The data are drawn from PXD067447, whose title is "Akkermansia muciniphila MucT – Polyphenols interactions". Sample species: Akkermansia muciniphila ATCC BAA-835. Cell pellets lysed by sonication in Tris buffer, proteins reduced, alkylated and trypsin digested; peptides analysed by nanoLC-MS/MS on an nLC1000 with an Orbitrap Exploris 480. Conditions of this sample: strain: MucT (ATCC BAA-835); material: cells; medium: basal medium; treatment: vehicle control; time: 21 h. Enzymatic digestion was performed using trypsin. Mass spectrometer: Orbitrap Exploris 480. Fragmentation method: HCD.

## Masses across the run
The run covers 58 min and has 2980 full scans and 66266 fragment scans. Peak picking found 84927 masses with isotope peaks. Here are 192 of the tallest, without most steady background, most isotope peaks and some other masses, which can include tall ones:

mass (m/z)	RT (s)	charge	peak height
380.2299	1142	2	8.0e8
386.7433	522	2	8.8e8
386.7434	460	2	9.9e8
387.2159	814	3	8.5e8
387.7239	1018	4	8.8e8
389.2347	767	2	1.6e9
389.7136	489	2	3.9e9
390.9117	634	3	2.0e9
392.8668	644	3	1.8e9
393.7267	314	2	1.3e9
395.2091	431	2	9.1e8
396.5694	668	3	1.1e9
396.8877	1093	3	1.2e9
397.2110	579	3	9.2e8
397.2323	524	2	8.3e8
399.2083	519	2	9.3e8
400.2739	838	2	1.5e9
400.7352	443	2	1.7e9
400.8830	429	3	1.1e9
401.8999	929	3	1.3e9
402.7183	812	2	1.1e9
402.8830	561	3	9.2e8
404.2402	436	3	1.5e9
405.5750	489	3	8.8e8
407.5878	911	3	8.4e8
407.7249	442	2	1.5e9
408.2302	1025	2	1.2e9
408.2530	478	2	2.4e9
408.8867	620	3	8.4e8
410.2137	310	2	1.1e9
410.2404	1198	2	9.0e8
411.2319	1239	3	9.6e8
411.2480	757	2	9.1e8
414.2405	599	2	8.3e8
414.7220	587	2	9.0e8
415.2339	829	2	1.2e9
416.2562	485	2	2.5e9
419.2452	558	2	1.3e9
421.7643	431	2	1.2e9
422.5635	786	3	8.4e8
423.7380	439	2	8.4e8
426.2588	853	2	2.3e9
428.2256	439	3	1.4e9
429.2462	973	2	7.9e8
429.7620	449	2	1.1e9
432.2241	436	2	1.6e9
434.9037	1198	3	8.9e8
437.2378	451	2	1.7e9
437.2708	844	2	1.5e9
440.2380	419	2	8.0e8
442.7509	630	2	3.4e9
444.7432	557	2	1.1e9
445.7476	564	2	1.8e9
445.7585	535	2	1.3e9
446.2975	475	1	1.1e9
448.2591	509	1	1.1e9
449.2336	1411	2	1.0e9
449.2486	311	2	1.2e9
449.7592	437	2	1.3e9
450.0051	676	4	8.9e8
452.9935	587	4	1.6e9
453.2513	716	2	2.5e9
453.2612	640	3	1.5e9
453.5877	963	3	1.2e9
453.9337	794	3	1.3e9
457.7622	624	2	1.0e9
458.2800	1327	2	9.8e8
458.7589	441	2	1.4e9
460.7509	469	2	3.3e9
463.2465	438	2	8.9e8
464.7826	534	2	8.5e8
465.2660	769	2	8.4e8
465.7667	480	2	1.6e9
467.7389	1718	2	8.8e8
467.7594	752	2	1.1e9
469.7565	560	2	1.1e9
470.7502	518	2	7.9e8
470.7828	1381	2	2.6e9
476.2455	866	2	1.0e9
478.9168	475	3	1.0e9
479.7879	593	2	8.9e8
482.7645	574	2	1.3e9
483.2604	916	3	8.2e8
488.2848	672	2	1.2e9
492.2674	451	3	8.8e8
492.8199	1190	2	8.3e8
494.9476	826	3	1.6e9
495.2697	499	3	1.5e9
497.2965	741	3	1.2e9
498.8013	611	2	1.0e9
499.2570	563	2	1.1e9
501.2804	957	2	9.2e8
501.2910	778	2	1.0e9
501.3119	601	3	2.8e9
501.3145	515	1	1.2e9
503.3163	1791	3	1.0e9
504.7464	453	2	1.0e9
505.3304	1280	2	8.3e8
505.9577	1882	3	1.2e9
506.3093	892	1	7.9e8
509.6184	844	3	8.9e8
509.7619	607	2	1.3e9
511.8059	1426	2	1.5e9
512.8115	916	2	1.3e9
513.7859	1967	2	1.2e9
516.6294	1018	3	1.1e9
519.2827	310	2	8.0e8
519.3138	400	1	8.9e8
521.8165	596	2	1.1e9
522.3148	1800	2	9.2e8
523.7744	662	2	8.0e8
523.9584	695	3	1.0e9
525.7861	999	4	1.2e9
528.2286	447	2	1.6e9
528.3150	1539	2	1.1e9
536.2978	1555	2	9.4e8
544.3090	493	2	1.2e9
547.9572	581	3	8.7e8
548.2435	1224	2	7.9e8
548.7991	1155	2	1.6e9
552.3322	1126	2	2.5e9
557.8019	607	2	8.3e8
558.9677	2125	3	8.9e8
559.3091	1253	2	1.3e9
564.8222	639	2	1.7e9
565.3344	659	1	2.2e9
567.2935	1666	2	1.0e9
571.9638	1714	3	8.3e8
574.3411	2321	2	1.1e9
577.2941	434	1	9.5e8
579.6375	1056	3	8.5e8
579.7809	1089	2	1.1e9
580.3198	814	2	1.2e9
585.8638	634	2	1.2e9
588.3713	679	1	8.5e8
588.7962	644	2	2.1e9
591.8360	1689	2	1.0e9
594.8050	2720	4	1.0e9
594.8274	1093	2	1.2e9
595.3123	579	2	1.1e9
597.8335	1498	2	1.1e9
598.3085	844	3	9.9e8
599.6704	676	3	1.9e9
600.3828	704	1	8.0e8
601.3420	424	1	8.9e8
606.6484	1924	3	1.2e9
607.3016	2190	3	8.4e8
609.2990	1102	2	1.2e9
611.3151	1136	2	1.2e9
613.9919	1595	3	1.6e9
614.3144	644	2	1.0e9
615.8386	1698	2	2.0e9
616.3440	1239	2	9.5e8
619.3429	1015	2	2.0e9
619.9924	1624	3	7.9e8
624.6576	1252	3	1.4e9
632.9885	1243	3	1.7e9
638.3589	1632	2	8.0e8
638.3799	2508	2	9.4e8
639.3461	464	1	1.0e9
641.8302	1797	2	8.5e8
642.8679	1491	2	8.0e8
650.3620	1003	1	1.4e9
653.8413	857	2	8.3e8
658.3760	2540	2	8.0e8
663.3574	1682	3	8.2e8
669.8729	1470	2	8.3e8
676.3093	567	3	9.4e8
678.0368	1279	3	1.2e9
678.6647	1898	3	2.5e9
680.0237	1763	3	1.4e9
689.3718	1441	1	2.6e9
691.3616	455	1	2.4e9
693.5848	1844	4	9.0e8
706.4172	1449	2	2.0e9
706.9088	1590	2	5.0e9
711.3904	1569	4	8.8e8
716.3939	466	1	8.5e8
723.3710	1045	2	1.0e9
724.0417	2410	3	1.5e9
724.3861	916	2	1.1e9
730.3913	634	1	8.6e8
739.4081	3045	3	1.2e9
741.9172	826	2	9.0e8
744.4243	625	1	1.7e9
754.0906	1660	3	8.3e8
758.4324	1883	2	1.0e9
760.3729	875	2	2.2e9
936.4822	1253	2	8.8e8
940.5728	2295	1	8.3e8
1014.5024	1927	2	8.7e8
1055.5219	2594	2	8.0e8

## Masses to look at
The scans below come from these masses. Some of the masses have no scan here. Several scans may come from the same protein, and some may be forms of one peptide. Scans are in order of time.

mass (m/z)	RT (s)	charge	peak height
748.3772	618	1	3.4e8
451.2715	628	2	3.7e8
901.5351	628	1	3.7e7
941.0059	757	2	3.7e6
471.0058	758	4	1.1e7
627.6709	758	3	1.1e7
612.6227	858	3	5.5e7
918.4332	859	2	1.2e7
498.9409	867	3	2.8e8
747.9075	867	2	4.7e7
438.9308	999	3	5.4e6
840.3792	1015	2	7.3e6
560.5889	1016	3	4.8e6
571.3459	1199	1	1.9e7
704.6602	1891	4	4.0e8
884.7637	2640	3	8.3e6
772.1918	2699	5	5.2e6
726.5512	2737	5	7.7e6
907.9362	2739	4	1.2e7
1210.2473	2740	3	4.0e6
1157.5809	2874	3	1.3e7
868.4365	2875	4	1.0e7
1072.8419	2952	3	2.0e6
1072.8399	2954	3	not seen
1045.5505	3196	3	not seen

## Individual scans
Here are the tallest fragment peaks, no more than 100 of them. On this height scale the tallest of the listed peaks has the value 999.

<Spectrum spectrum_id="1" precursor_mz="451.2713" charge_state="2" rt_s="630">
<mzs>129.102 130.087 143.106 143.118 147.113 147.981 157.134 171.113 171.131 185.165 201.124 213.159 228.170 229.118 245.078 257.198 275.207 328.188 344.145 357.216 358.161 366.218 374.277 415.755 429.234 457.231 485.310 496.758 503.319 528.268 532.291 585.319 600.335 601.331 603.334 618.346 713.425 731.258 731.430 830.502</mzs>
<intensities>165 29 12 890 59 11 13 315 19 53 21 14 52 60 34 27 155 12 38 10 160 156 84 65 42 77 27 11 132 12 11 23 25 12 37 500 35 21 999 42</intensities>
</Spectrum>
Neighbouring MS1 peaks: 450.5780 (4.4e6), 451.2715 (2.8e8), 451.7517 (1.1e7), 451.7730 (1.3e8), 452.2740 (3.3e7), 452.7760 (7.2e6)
Fragment annotation:
mz,ion
147.113,y1
275.207,y2
374.277,y3
503.319,y4
618.346,y5
731.430,y6
366.218,y6²⁺
830.502,y7
415.755,y7²⁺
171.113,b2
528.268,b5
129.102,y1-H2O
130.087,y1-NH3
257.198,y2-H2O
485.310,y4-H2O
600.335,y5-H2O
713.425,y6-H2O
357.216,y6-H2O²⁺
143.118,a2
185.165,internal VI-CO
201.124,internal ID-CO
213.159,internal VI
228.170,internal VK
229.118,internal ID
245.078,internal DE
328.188,internal VID
344.145,internal DEV
358.161,internal IDE
457.231,internal VIDE
Peptide matches:
- AVIDEVKK (confidence 99%)

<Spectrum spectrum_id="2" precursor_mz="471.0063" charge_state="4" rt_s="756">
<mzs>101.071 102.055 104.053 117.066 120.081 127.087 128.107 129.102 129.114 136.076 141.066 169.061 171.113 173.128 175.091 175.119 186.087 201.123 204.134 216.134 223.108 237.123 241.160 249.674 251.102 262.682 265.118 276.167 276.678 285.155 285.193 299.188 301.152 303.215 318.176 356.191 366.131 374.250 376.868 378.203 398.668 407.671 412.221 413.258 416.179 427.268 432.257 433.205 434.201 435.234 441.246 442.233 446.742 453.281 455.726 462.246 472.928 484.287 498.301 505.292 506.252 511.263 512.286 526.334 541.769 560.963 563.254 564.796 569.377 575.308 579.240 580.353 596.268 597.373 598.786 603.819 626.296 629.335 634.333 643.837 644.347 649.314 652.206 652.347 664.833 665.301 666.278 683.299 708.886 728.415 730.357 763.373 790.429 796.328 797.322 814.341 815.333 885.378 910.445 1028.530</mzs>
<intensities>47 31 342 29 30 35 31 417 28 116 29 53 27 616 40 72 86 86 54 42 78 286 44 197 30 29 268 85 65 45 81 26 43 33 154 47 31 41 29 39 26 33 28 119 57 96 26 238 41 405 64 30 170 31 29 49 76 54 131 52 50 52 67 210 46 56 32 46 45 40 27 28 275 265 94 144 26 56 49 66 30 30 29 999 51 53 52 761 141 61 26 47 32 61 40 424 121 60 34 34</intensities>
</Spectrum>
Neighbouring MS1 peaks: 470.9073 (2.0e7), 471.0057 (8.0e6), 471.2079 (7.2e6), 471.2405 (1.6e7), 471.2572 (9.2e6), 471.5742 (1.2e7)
Fragment annotation:
mz,ion
175.119,y1
276.167,y2
446.742,y7²⁺
511.263,y8²⁺
575.308,y9²⁺
603.819,y10²⁺
652.347,y11²⁺
435.234,y11³⁺
708.886,y12²⁺
472.928,y12³⁺
790.429,y13²⁺
560.963,y14³⁺
201.123,b2
643.837,y11-NH3²⁺
173.128,a2
378.203,internal ITY
412.221,internal PGKE
102.055,immonium E
129.114,immonium R
136.076,immonium Y
Peptide matches:
- SITYLPGKEPHPRETR (confidence 99%)
Further peaks fit a co-eluting peptide: IKGQVAMSYDNGK (3+), giving y2 204.134, y3 318.176, b4 427.268, y4 433.205, b5 526.334, y5 596.268, b6 597.373, y6 683.299, b7 728.415, y7 814.341, y8 885.378

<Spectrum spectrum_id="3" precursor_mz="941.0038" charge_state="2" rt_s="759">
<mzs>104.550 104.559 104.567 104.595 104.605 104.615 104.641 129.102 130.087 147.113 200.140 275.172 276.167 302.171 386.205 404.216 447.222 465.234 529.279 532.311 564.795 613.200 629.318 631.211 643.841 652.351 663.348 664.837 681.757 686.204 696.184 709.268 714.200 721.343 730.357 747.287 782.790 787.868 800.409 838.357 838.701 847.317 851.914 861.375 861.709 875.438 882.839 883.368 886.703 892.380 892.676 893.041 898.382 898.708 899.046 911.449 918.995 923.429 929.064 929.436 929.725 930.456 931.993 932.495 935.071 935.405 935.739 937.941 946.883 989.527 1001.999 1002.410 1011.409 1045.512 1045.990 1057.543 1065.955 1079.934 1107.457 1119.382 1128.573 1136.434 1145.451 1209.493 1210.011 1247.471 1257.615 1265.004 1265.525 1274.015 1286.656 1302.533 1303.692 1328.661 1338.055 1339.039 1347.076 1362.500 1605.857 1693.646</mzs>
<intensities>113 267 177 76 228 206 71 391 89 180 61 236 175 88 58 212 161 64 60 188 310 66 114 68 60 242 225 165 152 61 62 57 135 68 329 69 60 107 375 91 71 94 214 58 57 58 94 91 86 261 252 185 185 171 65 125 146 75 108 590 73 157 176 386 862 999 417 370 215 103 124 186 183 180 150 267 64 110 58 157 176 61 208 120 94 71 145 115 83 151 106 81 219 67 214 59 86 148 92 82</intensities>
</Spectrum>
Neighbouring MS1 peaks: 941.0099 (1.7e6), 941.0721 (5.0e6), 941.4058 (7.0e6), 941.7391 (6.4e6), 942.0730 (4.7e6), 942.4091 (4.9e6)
Fragment annotation:
mz,ion
276.167,y2
1303.692,y11
652.351,y11²⁺
302.171,b3
465.234,b4
989.527,b9
1605.857,b14
875.438,y7-NH3
1286.656,y11-NH3
643.841,y11-NH3²⁺
447.222,b4-H2O
931.993,precursor-H2O²⁺
932.495,precursor-NH3²⁺
Peptide matches:
- SITYLPGKEPHPRETR (confidence 90%)

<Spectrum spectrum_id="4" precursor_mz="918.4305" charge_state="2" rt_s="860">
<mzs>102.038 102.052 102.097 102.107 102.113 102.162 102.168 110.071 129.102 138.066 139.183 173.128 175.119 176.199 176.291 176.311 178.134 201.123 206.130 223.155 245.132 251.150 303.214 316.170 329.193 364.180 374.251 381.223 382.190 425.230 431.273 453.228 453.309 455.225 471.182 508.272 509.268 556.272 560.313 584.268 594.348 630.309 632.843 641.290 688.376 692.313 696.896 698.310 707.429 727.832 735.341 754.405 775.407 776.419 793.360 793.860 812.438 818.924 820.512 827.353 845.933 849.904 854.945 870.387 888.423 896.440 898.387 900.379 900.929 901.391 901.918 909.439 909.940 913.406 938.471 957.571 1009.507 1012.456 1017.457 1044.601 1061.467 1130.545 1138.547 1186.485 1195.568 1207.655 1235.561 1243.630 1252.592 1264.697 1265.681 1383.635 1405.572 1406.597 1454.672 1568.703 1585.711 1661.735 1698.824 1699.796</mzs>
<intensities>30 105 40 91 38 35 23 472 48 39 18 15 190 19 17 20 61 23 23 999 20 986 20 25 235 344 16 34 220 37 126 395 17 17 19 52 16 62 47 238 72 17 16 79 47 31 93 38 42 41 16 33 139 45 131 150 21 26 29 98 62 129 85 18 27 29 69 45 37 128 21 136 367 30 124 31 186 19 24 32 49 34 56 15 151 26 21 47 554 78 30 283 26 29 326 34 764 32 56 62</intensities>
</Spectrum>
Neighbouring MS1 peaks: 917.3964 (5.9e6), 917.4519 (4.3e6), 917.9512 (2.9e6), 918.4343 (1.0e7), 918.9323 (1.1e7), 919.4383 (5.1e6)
Fragment annotation:
mz,ion
175.119,y1
303.214,y2
374.251,y3
431.273,y4
560.313,y5
688.376,y6
775.407,y7
938.471,y8
1009.507,y9
1138.547,y10
1195.568,y11
1252.592,y12
1383.635,y13
692.313,y13²⁺
1454.672,y14
727.832,y14²⁺
1585.711,y15
793.360,y15²⁺
849.904,y16²⁺
251.150,b2
382.190,b3
453.228,b4
584.268,b5
641.290,b6
698.310,b7
827.353,b8
898.387,b9
1405.572,b13
1661.735,b16
1235.561,y12-NH3
364.180,b3-H2O
223.155,a2
425.230,a4
556.272,a5
245.132,internal IM
316.170,internal IMA
110.071,immonium H
793.860,y15²⁺ isotope
Peptide matches:
- HIMAMGGEAYSQEGAKR (confidence 99%)

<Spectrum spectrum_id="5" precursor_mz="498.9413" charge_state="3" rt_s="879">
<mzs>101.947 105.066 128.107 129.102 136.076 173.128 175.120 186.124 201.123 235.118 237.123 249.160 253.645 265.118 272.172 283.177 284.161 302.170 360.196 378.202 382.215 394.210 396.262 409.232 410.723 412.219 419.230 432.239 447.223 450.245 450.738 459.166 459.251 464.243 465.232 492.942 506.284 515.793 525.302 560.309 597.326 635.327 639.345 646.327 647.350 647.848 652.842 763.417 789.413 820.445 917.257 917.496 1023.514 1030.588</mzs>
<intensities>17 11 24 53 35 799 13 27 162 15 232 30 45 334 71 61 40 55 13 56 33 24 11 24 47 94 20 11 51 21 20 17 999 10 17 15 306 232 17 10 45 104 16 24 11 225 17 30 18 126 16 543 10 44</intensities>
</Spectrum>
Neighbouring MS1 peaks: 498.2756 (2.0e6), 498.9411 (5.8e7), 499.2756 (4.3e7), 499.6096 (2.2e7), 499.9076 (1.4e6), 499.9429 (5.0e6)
Compared with scan 3, this peptide measures about 386.19 Da lighter. The peaks in common include that scan's b3 and b4. Moved by the same mass, divided by the ion's charge: that scan's y11 to 917.496 (y8 here), y11²⁺ to 459.251 (y8²⁺ here).
Fragment annotation:
mz,ion
175.120,y1
272.172,y2
409.232,y3
506.284,y4
253.645,y4²⁺
635.327,y5
763.417,y6
382.215,y6²⁺
820.445,y7
410.723,y7²⁺
917.496,y8
459.251,y8²⁺
1030.588,y9
515.793,y9²⁺
597.326,y10²⁺
647.848,y11²⁺
201.123,b2
302.170,b3
465.232,b4
450.245,y8-H2O²⁺
450.738,y8-NH3²⁺
284.161,b3-H2O
447.223,b4-H2O
560.309,b5-H2O
173.128,a2
492.942,precursor-H2O³⁺
186.124,internal GK
235.118,internal PH
237.123,internal TY-CO
265.118,internal TY
283.177,internal PGK
378.202,internal ITY
396.262,internal LPGK
412.219,internal PGKE
646.327,internal PGKEPH
136.076,immonium Y
Peptide matches:
- SITYLPGKEPHPR (confidence 99%)

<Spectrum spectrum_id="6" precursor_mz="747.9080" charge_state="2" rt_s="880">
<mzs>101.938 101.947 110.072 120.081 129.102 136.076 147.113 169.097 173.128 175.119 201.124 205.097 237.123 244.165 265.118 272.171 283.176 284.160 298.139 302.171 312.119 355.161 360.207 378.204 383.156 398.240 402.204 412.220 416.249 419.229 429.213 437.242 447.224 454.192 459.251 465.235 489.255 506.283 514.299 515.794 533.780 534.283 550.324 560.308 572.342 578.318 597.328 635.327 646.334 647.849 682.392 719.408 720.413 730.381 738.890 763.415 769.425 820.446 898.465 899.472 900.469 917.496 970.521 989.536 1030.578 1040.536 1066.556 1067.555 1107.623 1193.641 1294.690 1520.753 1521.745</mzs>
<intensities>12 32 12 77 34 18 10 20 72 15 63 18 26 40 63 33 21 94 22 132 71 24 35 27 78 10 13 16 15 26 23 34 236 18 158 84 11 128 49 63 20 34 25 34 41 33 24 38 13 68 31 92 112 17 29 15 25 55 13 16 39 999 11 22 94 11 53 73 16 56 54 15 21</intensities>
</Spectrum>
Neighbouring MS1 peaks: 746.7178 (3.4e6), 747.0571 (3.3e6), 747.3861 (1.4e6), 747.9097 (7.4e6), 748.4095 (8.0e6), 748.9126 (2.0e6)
The same neutral mass as scan 5, in a different charge state and at about the same time. Shared peaks include scan 5's y6, y7, y8, y8²⁺, y9, y9²⁺, y10²⁺ and y11²⁺.
Fragment annotation:
mz,ion
175.119,y1
272.171,y2
506.283,y4
635.327,y5
763.415,y6
820.446,y7
917.496,y8
459.251,y8²⁺
1030.578,y9
515.794,y9²⁺
1193.641,y10
597.328,y10²⁺
1294.690,y11
647.849,y11²⁺
201.124,b2
302.171,b3
465.235,b4
578.318,b5
989.536,b9
489.255,y4-NH3
900.469,y8-NH3
284.160,b3-H2O
447.224,b4-H2O
560.308,b5-H2O
173.128,a2
437.242,a4
550.324,a5
237.123,internal TY-CO
265.118,internal TY
283.176,internal PGK
378.204,internal ITY
412.220,internal PGKE
646.334,internal PGKEPH
110.072,immonium H
136.076,immonium Y
Peptide matches:
- SITYLPGKEPHPR (confidence 99%)

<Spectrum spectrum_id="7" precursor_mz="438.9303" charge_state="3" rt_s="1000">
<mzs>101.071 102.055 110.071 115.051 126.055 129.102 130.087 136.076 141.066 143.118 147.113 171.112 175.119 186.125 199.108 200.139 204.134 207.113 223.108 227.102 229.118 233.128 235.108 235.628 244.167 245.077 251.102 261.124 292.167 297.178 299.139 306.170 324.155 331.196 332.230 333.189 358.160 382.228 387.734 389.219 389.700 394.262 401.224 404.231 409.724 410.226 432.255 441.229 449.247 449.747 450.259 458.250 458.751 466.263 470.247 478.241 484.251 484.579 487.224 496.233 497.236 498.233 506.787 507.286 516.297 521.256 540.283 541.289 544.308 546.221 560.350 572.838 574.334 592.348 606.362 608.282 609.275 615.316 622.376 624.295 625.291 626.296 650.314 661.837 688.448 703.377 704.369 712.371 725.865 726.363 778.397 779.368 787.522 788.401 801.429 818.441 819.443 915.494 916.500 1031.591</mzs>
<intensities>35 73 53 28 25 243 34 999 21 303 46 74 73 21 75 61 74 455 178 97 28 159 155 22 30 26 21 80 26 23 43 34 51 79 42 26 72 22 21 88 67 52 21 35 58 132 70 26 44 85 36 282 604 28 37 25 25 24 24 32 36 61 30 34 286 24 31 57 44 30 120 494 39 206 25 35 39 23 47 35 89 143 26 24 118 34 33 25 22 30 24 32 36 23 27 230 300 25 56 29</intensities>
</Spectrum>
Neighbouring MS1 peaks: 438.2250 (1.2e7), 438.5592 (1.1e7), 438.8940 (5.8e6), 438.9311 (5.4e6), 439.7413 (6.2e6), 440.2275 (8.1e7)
Compared with scan 1, this peptide measures about 413.24 Da heavier. Shared peaks include that scan's b2. Shifted by that mass, divided by the ion's charge: scan 1's y1 to 560.350 (y5 here), y2 to 688.448 (y6 here), y3 to 787.522 (y7 here), y5 to 1031.591 (y9 here), y6²⁺ to 572.838 (y10²⁺ here).
Fragment annotation:
mz,ion
175.119,y1
432.255,y4
560.350,y5
688.448,y6
787.522,y7
394.262,y7²⁺
1031.591,y9
516.297,y9²⁺
572.838,y10²⁺
382.228,y10³⁺
622.376,y11²⁺
171.112,b2
507.286,y9-H2O²⁺
143.118,a2
102.055,immonium E
Peptide matches:
- AVIDEVKKSGLR (confidence 99%)
Further peaks fit a co-eluting peptide: AYYPPEPYKGK (3+), giving y1 147.113, y2 204.134, b2 235.108, y3 332.230, y5 592.348, y7 818.441, y8 915.494

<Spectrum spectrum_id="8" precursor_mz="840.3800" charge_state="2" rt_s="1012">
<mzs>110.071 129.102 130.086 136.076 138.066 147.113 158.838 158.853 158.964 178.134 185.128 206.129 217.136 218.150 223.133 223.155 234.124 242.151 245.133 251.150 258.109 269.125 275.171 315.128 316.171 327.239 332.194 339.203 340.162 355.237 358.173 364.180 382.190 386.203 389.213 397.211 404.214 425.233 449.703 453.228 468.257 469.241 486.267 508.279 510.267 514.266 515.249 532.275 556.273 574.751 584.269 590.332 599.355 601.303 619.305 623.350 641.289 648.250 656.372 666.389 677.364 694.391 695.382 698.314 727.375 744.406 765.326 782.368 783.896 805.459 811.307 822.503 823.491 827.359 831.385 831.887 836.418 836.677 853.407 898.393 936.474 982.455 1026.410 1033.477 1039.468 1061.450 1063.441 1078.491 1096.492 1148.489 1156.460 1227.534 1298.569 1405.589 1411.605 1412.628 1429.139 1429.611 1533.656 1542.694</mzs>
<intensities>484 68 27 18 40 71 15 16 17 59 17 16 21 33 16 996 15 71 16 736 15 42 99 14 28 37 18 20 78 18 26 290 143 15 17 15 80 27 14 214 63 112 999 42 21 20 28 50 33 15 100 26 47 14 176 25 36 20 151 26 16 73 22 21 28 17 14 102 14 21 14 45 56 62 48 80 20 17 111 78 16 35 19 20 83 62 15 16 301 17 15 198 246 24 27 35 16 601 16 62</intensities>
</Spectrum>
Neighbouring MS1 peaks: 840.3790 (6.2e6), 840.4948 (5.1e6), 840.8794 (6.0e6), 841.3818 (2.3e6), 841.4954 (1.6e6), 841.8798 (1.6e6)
Relative to scan 4, this peptide measures about 156.10 Da lighter. Recurring here: scan 4's b3, b4, b5, b6, b7, b8, b9 and b13. Shifted by that mass: scan 4's y2 to 147.113 (y1 here), y3 to 218.150 (y2 here), y4 to 275.171 (y3 here), y5 to 404.214 (y4 here), y6 to 532.275 (y5 here).
Fragment annotation:
mz,ion
147.113,y1
218.150,y2
275.171,y3
404.214,y4
532.275,y5
619.305,y6
782.368,y7
853.407,y8
982.455,y9
1039.468,y10
1096.492,y11
1227.534,y12
1298.569,y13
1429.611,y14
1542.694,y15
251.150,b2
382.190,b3
453.228,b4
584.269,b5
641.289,b6
698.314,b7
827.359,b8
898.393,b9
449.703,b9²⁺
1061.450,b10
1148.489,b11
574.751,b11²⁺
1405.589,b13
1533.656,b15
129.102,y1-H2O
130.086,y1-NH3
386.203,y4-H2O
514.266,y5-H2O
515.249,y5-NH3
1078.491,y11-H2O
1411.605,y14-H2O
364.180,b3-H2O
223.155,a2
425.233,a4
556.273,a5
217.136,internal IM-CO
245.133,internal IM
258.109,internal QE
315.128,internal QEG
316.171,internal IMA
110.071,immonium H
136.076,immonium Y
Peptide matches:
- HIMAMGGEAYSQEGAK (confidence 99%)

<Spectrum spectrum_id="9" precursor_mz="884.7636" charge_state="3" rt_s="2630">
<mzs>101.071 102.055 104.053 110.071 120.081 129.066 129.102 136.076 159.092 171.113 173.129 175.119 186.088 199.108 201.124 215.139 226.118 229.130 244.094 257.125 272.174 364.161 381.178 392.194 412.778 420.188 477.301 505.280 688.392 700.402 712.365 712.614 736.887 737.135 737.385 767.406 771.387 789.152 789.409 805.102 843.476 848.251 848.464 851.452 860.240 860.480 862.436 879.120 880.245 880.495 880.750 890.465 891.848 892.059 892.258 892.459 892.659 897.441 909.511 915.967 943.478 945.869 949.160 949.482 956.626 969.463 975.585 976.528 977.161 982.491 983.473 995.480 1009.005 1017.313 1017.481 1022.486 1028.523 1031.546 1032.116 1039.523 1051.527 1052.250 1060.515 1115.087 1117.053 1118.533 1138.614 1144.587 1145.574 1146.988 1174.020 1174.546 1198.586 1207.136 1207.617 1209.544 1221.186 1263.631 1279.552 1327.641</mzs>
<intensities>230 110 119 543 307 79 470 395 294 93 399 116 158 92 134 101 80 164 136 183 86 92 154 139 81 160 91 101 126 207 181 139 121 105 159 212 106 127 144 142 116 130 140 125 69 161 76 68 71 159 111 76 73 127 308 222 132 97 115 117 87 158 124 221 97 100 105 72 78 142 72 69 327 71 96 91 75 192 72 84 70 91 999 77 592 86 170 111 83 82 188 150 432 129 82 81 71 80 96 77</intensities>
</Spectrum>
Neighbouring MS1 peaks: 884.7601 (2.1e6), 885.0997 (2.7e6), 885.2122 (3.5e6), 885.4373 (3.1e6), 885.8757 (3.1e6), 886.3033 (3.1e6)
Fragment annotation:
mz,ion
175.119,y1
272.174,y2
688.392,y5
851.452,y15²⁺
915.967,y16²⁺
1009.005,y18²⁺
1060.515,y19²⁺
1117.053,y20²⁺
1198.586,y21²⁺
129.066,b2
186.088,b3
257.125,b4
420.188,b5
101.071,a2
229.130,a4
392.194,a5
102.055,immonium E
136.076,immonium Y
Peptide matches:
- GAGAYICGEETALLNSLEGDRPYPR (confidence 90%)

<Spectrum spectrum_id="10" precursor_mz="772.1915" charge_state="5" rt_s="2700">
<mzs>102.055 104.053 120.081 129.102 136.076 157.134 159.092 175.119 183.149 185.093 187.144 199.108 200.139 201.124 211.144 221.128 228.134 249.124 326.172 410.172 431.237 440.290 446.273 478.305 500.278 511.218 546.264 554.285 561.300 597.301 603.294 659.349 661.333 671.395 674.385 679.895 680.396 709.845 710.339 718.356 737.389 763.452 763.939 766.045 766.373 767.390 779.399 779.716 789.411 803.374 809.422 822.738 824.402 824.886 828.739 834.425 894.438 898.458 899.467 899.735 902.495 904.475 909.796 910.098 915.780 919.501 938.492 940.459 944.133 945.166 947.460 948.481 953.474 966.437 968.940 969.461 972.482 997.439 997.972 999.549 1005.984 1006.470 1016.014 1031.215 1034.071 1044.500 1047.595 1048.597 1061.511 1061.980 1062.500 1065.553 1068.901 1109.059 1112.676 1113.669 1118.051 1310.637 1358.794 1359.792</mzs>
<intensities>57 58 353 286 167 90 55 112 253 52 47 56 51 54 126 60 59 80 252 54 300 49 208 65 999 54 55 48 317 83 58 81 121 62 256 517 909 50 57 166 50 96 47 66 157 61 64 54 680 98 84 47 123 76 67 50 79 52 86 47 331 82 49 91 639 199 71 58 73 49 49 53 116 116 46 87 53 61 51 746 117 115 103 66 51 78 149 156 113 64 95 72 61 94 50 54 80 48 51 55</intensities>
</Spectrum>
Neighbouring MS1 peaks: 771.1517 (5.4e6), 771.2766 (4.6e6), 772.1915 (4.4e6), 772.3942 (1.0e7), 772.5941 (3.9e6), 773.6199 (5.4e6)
Fragment annotation:
mz,ion
175.119,y1
446.273,y4
561.300,y5
674.385,y6
789.411,y7
902.495,y8
999.549,y9
500.278,y9²⁺
737.389,y20³⁺
603.294,b5
803.374,b7
966.437,b8
597.301,b10²⁺
661.333,b11²⁺
718.356,b12²⁺
824.402,b14²⁺
1061.511,b19²⁺
1118.051,b20²⁺
915.780,b24³⁺
953.474,b25³⁺
709.845,b12-NH3²⁺
183.149,internal IP-CO
200.139,internal VQ-CO
201.124,internal SI
211.144,internal IP
221.128,internal TF-CO
228.134,internal VQ
249.124,internal TF
326.172,internal DIP
410.172,internal FFD
511.218,internal TFFD
554.285,internal PLDLD
102.055,immonium E
104.053,immonium M
120.081,immonium F
136.076,immonium Y
Peptide matches:
- VMRTDAEYKVQNPDGTMGKITFFDIPLDLDSIAR (confidence 99%)

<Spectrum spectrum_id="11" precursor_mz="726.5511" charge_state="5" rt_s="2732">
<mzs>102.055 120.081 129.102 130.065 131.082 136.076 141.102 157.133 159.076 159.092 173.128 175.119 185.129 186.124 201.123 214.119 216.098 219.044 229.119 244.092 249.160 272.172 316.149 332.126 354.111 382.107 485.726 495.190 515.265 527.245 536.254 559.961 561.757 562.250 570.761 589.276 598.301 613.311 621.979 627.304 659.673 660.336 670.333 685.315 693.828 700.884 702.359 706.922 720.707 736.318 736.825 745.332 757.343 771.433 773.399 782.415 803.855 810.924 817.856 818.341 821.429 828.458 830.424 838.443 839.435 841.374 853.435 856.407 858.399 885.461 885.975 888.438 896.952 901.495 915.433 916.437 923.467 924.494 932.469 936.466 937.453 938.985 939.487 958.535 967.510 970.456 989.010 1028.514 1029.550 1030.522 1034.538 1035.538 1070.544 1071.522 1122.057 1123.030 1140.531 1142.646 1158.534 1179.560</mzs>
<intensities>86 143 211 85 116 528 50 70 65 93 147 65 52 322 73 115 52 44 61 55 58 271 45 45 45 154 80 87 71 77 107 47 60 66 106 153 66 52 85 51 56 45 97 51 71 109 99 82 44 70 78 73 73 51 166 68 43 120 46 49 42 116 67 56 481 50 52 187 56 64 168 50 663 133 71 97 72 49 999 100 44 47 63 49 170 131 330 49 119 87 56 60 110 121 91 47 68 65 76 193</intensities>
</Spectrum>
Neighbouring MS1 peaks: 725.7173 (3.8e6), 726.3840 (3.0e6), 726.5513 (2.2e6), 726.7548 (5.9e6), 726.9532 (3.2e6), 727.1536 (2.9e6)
Fragment annotation:
mz,ion
175.119,y1
272.172,y2
589.276,y5
702.359,y6
773.399,y7
901.495,y8
700.884,y12²⁺
782.415,y13²⁺
810.924,y14²⁺
839.435,y15²⁺
559.961,y15³⁺
896.952,y16²⁺
598.301,y16³⁺
932.469,y17²⁺
621.979,y17³⁺
989.010,y18²⁺
659.673,y18³⁺
1070.544,y19²⁺
1122.057,y20²⁺
1179.560,y21²⁺
214.119,b2
613.311,b5
670.333,b6
856.407,b7
970.456,b8
485.726,b8²⁺
536.254,b9²⁺
1158.534,b10
693.828,b12²⁺
745.332,b13²⁺
830.424,y15-H2O²⁺
888.438,y16-NH3²⁺
923.467,y17-H2O²⁺
527.245,b9-H2O²⁺
1140.531,b10-H2O
570.761,b10-H2O²⁺
627.304,b11-H2O²⁺
685.315,b12-NH3²⁺
736.318,b13-H2O²⁺
736.825,b13-NH3²⁺
817.856,b14-H2O²⁺
818.341,b14-NH3²⁺
186.124,a2
157.133,internal LA-CO
173.128,internal SI-CO
185.129,internal LA
201.123,internal SI
216.098,internal NT
219.044,internal DC
229.119,internal ID
244.092,internal ADG
316.149,internal SID
332.126,internal IDC
382.107,internal DCY
495.190,internal IDCY
102.055,immonium E
136.076,immonium Y
159.092,immonium W
Peptide matches:
- NVNREGWNTSIDCYLADGGYEELKKALGMEPR (confidence 99%)

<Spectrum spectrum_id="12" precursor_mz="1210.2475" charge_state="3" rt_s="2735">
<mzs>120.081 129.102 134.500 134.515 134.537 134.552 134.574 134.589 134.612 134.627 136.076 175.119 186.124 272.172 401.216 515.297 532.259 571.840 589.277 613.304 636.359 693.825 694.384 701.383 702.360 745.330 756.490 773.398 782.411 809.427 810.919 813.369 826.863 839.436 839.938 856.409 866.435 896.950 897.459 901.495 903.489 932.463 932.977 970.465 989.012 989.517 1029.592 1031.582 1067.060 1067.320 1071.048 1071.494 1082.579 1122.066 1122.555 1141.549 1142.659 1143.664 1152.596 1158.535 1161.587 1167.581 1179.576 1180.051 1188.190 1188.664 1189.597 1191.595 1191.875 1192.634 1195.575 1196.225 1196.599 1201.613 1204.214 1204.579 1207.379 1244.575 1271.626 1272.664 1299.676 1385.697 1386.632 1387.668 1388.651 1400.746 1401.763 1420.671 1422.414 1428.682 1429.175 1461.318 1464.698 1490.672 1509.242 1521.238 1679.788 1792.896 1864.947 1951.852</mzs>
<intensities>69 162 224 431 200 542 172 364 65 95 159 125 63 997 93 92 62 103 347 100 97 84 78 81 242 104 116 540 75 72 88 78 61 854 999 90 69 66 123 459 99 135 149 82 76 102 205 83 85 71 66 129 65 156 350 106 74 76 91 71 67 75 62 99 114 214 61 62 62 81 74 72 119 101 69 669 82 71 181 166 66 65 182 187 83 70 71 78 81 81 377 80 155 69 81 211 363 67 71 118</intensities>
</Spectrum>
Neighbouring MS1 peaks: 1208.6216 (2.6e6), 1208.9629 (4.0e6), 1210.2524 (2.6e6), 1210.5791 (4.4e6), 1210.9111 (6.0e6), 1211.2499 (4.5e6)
Same neutral mass as scan 11, at another charge and at about the same time. Recurring here: that scan's y13²⁺, y14²⁺, y15²⁺, y16²⁺, y17²⁺, y18²⁺, y20²⁺ and y21²⁺.
Fragment annotation:
mz,ion
175.119,y1
272.172,y2
401.216,y3
532.259,y4
589.277,y5
702.360,y6
773.398,y7
901.495,y8
1029.592,y9
515.297,y9²⁺
1142.659,y10
571.840,y10²⁺
636.359,y11²⁺
1400.746,y12
782.411,y13²⁺
810.919,y14²⁺
839.436,y15²⁺
1792.896,y16
896.950,y16²⁺
932.463,y17²⁺
989.012,y18²⁺
1122.066,y20²⁺
1179.576,y21²⁺
613.304,b5
856.409,b7
970.465,b8
1071.494,b9
1158.535,b10
1271.626,b11
1386.632,b12
693.825,b12²⁺
745.330,b13²⁺
826.863,b14²⁺
1951.852,b17
1428.682,b25²⁺
186.124,a2
1204.579,precursor-NH3³⁺
136.076,immonium Y
839.938,y15²⁺ isotope
897.459,y16²⁺ isotope
989.517,y18²⁺ isotope
1143.664,y10 isotope
Peptide matches:
- NVNREGWNTSIDCYLADGGYEELKKALGMEPR (confidence 99%)

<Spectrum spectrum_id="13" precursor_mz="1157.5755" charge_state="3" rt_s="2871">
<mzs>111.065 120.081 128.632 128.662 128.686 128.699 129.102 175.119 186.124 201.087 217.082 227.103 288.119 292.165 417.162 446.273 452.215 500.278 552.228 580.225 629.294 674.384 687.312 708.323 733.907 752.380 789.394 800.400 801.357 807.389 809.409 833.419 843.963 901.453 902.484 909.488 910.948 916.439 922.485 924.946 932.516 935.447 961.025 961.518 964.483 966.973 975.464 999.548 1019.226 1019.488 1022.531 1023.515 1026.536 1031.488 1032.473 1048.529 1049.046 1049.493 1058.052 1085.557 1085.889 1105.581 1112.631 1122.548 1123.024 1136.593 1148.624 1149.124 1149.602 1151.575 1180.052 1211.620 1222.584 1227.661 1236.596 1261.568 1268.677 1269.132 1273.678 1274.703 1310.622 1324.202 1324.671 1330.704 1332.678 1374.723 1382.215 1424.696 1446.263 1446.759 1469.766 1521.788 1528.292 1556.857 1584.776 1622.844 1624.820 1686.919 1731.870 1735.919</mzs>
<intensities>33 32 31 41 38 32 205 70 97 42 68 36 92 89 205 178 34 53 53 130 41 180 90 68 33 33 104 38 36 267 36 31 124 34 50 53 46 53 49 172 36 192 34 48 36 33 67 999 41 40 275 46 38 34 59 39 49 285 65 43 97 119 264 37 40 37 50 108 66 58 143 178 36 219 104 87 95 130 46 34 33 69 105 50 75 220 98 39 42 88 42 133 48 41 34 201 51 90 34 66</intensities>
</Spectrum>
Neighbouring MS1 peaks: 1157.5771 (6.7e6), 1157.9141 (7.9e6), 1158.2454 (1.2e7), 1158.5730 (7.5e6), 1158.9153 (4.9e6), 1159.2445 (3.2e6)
Compared with scan 10, this peptide measures about 386.22 Da lighter. Recurring here: scan 10's y1, y4, y6, y9 and y9²⁺. Moved by the same mass, divided by the ion's charge: scan 10's b5 to 217.082 (b2 here), b7 to 417.162 (b4 here), b8 to 580.225 (b5 here), b20²⁺ to 924.946 (b17²⁺ here).
Fragment annotation:
mz,ion
175.119,y1
446.273,y4
674.384,y6
999.548,y9
500.278,y9²⁺
1112.631,y10
1227.661,y11
1374.723,y12
1521.788,y13
1622.844,y14
1735.919,y15
932.516,y16²⁺
961.025,y17²⁺
1105.581,y20²⁺
1211.620,y22²⁺
1332.678,y24²⁺
1382.215,y25²⁺
1446.263,y26²⁺
1085.557,y29³⁺
217.082,b2
288.119,b3
417.162,b4
580.225,b5
708.323,b6
807.389,b7
935.447,b8
1049.493,b9
1261.568,b11
924.946,b17²⁺
975.464,b18²⁺
1122.548,b20²⁺
1180.052,b21²⁺
1236.596,b22²⁺
1031.488,b9-H2O
1032.473,b9-NH3
916.439,b17-NH3²⁺
552.228,a5
1151.575,precursor-H2O³⁺
186.124,internal GK
201.087,internal AE
292.165,internal YK
120.081,immonium F
961.518,y17²⁺ isotope
1085.889,y29³⁺ isotope
1446.759,y26²⁺ isotope
Peptide matches:
- TDAEYKVQNPDGTMGKITFFDIPLDLDSIAR (confidence 99%)

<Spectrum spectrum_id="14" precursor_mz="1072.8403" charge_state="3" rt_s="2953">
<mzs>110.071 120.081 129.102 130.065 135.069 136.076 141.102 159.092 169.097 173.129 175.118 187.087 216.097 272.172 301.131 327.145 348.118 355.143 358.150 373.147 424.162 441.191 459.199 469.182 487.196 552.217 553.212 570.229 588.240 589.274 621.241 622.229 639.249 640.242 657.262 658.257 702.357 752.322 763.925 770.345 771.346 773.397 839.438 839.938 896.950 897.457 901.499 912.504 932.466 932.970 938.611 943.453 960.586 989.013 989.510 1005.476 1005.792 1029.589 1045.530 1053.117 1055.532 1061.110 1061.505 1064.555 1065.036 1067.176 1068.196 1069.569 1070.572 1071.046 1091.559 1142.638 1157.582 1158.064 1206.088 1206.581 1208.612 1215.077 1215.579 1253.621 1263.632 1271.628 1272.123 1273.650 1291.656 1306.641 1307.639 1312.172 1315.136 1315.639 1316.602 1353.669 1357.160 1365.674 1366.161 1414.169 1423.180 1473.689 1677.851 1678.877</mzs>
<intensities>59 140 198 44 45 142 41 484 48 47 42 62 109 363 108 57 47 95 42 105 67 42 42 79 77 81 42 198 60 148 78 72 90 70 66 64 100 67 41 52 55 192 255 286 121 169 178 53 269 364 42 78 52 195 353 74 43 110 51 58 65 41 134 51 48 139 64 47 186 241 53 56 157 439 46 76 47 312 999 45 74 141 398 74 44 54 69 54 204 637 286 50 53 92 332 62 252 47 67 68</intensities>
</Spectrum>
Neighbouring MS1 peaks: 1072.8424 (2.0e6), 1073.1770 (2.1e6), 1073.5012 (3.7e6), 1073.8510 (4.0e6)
Compared with scan 11, this peptide measures about 412.22 Da lighter. Recurring here: that scan's y5, y6, y7, y8, y15²⁺, y16²⁺, y17²⁺ and y18²⁺.
Fragment annotation:
mz,ion
175.118,y1
272.172,y2
589.274,y5
702.357,y6
773.397,y7
901.499,y8
1029.589,y9
1677.851,y15
839.438,y15²⁺
896.950,y16²⁺
932.466,y17²⁺
989.013,y18²⁺
1157.582,y20²⁺
1215.077,y21²⁺
1271.628,y22²⁺
1315.136,y23²⁺
1365.674,y24²⁺
373.147,b3
487.196,b4
588.240,b5
1206.088,y21-H2O²⁺
1206.581,y21-NH3²⁺
1306.641,y23-NH3²⁺
1357.160,y24-NH3²⁺
1414.169,y25-NH3²⁺
355.143,b3-H2O
469.182,b4-H2O
570.229,b5-H2O
657.262,b6-H2O
658.257,b6-NH3
770.345,b7-H2O
771.346,b7-NH3
459.199,a4
1067.176,precursor-NH3³⁺
358.150,internal GWN
136.076,immonium Y
159.092,immonium W
839.938,y15²⁺ isotope
897.457,y16²⁺ isotope
932.970,y17²⁺ isotope
989.510,y18²⁺ isotope
1272.123,y22²⁺ isotope
Peptide matches:
- EGWNTSIDC[+71.0371]YLADGGYEELKKALGMEPR (confidence 75%)

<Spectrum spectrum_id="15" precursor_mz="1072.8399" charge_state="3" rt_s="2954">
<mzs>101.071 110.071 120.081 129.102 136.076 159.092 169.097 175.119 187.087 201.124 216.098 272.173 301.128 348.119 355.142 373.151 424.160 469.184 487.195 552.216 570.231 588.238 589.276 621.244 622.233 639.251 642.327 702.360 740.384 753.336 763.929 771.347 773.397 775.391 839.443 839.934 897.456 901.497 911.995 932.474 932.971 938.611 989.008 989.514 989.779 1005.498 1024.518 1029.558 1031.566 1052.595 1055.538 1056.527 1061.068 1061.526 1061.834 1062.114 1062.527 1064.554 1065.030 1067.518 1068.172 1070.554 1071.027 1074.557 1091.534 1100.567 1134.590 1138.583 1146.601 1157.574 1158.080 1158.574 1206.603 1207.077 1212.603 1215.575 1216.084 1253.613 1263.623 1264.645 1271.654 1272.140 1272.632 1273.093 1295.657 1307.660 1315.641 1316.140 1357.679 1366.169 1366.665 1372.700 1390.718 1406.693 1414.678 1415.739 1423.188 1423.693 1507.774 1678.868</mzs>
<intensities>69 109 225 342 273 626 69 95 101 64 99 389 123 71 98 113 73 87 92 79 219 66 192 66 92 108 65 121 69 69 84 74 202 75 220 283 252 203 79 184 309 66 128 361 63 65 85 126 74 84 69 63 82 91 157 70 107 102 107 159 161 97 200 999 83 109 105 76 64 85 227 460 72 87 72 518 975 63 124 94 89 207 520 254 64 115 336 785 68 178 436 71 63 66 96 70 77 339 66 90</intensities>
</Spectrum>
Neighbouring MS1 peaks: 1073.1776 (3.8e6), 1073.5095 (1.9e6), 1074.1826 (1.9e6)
Compared with scan 11, the neutral mass is about 412.22 Da lighter. Recurring here: scan 11's y5, y6, y7, y8, y15²⁺, y17²⁺, y18²⁺ and y19²⁺.
Fragment annotation:
mz,ion
175.119,y1
272.173,y2
589.276,y5
702.360,y6
773.397,y7
901.497,y8
839.443,y15²⁺
932.474,y17²⁺
989.008,y18²⁺
1070.554,y19²⁺
1157.574,y20²⁺
373.151,b3
487.195,b4
588.238,b5
1061.526,y19-H2O²⁺
355.142,b3-H2O
469.184,b4-H2O
570.231,b5-H2O
136.076,immonium Y
159.092,immonium W
932.971,y17²⁺ isotope
1158.080,y20²⁺ isotope
1158.574,y20²⁺ 2nd isotope
Peptide matches:
- EGWNTSIDC[+71.0371]YLADGGYEELKKALGMEPR (confidence 90%)

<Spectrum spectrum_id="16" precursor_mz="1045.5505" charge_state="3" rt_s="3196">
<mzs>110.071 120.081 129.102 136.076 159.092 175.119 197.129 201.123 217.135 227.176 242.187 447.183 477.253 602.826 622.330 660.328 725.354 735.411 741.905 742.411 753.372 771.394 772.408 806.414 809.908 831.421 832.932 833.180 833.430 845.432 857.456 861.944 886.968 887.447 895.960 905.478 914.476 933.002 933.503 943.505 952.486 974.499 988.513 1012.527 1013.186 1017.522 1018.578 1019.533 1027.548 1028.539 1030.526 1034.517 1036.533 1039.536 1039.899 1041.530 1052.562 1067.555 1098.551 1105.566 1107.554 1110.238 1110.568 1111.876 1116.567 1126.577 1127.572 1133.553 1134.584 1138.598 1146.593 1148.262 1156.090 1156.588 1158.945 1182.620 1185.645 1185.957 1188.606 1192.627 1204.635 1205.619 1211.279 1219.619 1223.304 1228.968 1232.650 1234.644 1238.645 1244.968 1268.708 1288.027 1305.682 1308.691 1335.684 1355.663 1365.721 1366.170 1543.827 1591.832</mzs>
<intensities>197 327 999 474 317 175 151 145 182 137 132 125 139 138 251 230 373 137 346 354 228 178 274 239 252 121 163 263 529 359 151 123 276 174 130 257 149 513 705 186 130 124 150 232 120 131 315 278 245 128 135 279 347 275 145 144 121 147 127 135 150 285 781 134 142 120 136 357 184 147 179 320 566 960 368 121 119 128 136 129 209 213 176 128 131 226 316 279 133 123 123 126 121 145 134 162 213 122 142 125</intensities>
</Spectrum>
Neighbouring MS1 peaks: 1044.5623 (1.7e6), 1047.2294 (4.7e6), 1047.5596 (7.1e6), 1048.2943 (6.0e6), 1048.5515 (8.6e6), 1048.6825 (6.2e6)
Fragment annotation:
mz,ion
477.253,y4
806.414,y7
905.478,y8
1019.533,y9
1133.553,y10
1232.650,y11
1543.827,y14
772.408,y14²⁺
1146.593,y22²⁺
242.187,b2
1591.832,b15
129.102,y1-H2O
660.328,y6-NH3
886.968,b17-NH3²⁺
943.505,b18-NH3²⁺
1156.588,b22-NH3²⁺
1039.536,precursor-H2O³⁺
120.081,immonium F
136.076,immonium Y
Peptide matches:
- IKPPYFPAAIGLYGCPTIVNNVESLCQVK (confidence 90%)

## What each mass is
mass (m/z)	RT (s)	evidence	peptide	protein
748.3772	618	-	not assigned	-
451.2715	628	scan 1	AVIDEVKK	NADH dehydrogenase (Quinone) (B2ULY8)
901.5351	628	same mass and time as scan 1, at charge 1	AVIDEVKK	NADH dehydrogenase (Quinone) (B2ULY8)
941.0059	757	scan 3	SITYLPGKEPHPRETR	NADH dehydrogenase (Quinone) (B2ULY8)
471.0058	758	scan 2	SITYLPGKEPHPRETR	NADH dehydrogenase (Quinone) (B2ULY8)
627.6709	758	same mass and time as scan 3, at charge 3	SITYLPGKEPHPRETR	NADH dehydrogenase (Quinone) (B2ULY8)
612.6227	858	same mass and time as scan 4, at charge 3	HIMAMGGEAYSQEGAKR	NADH dehydrogenase (Quinone) (B2ULY8)
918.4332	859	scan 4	HIMAMGGEAYSQEGAKR	NADH dehydrogenase (Quinone) (B2ULY8)
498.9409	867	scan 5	SITYLPGKEPHPR	NADH dehydrogenase (Quinone) (B2ULY8)
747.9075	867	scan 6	SITYLPGKEPHPR	NADH dehydrogenase (Quinone) (B2ULY8)
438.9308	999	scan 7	AVIDEVKKSGLR	NADH dehydrogenase (Quinone) (B2ULY8)
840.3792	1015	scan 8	HIMAMGGEAYSQEGAK	NADH dehydrogenase (Quinone) (B2ULY8)
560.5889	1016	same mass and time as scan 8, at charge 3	HIMAMGGEAYSQEGAK	NADH dehydrogenase (Quinone) (B2ULY8)
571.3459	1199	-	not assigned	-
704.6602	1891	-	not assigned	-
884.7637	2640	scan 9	GAGAYICGEETALLNSLEGDRPYPR	NADH dehydrogenase (Quinone) (B2ULY8)
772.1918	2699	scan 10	VMRTDAEYKVQNPDGTMGKITFFDIPLDLDSIAR	NADH dehydrogenase (Quinone) (B2ULY8)
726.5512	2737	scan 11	NVNREGWNTSIDCYLADGGYEELKKALGMEPR	NADH dehydrogenase (Quinone) (B2ULY8)
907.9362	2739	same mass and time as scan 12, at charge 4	NVNREGWNTSIDCYLADGGYEELKKALGMEPR	NADH dehydrogenase (Quinone) (B2ULY8)
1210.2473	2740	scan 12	NVNREGWNTSIDCYLADGGYEELKKALGMEPR	NADH dehydrogenase (Quinone) (B2ULY8)
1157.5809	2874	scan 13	TDAEYKVQNPDGTMGKITFFDIPLDLDSIAR	NADH dehydrogenase (Quinone) (B2ULY8)
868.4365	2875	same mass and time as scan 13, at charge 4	TDAEYKVQNPDGTMGKITFFDIPLDLDSIAR	NADH dehydrogenase (Quinone) (B2ULY8)
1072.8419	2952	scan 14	EGWNTSIDC[+71.0371]YLADGGYEELKKALGMEPR (uncertain)	NADH dehydrogenase (Quinone) (B2ULY8), if the peptide is right
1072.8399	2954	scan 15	EGWNTSIDC[+71.0371]YLADGGYEELKKALGMEPR	NADH dehydrogenase (Quinone) (B2ULY8)
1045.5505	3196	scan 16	IKPPYFPAAIGLYGCPTIVNNVESLCQVK	NADH dehydrogenase (Quinone) (B2ULY8)

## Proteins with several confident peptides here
- Scans 1, 2, 3, 4, 5, 6, 7, 8, 9, 10, 11, 12, 13, 15 and 16: 12 peptides of NADH dehydrogenase (Quinone) (Amuc_1612, B2ULY8). These scans cover residues 2-17, 22-65, 178-248 and 305-338 of its 466 residues. Scan 14 may belong here too.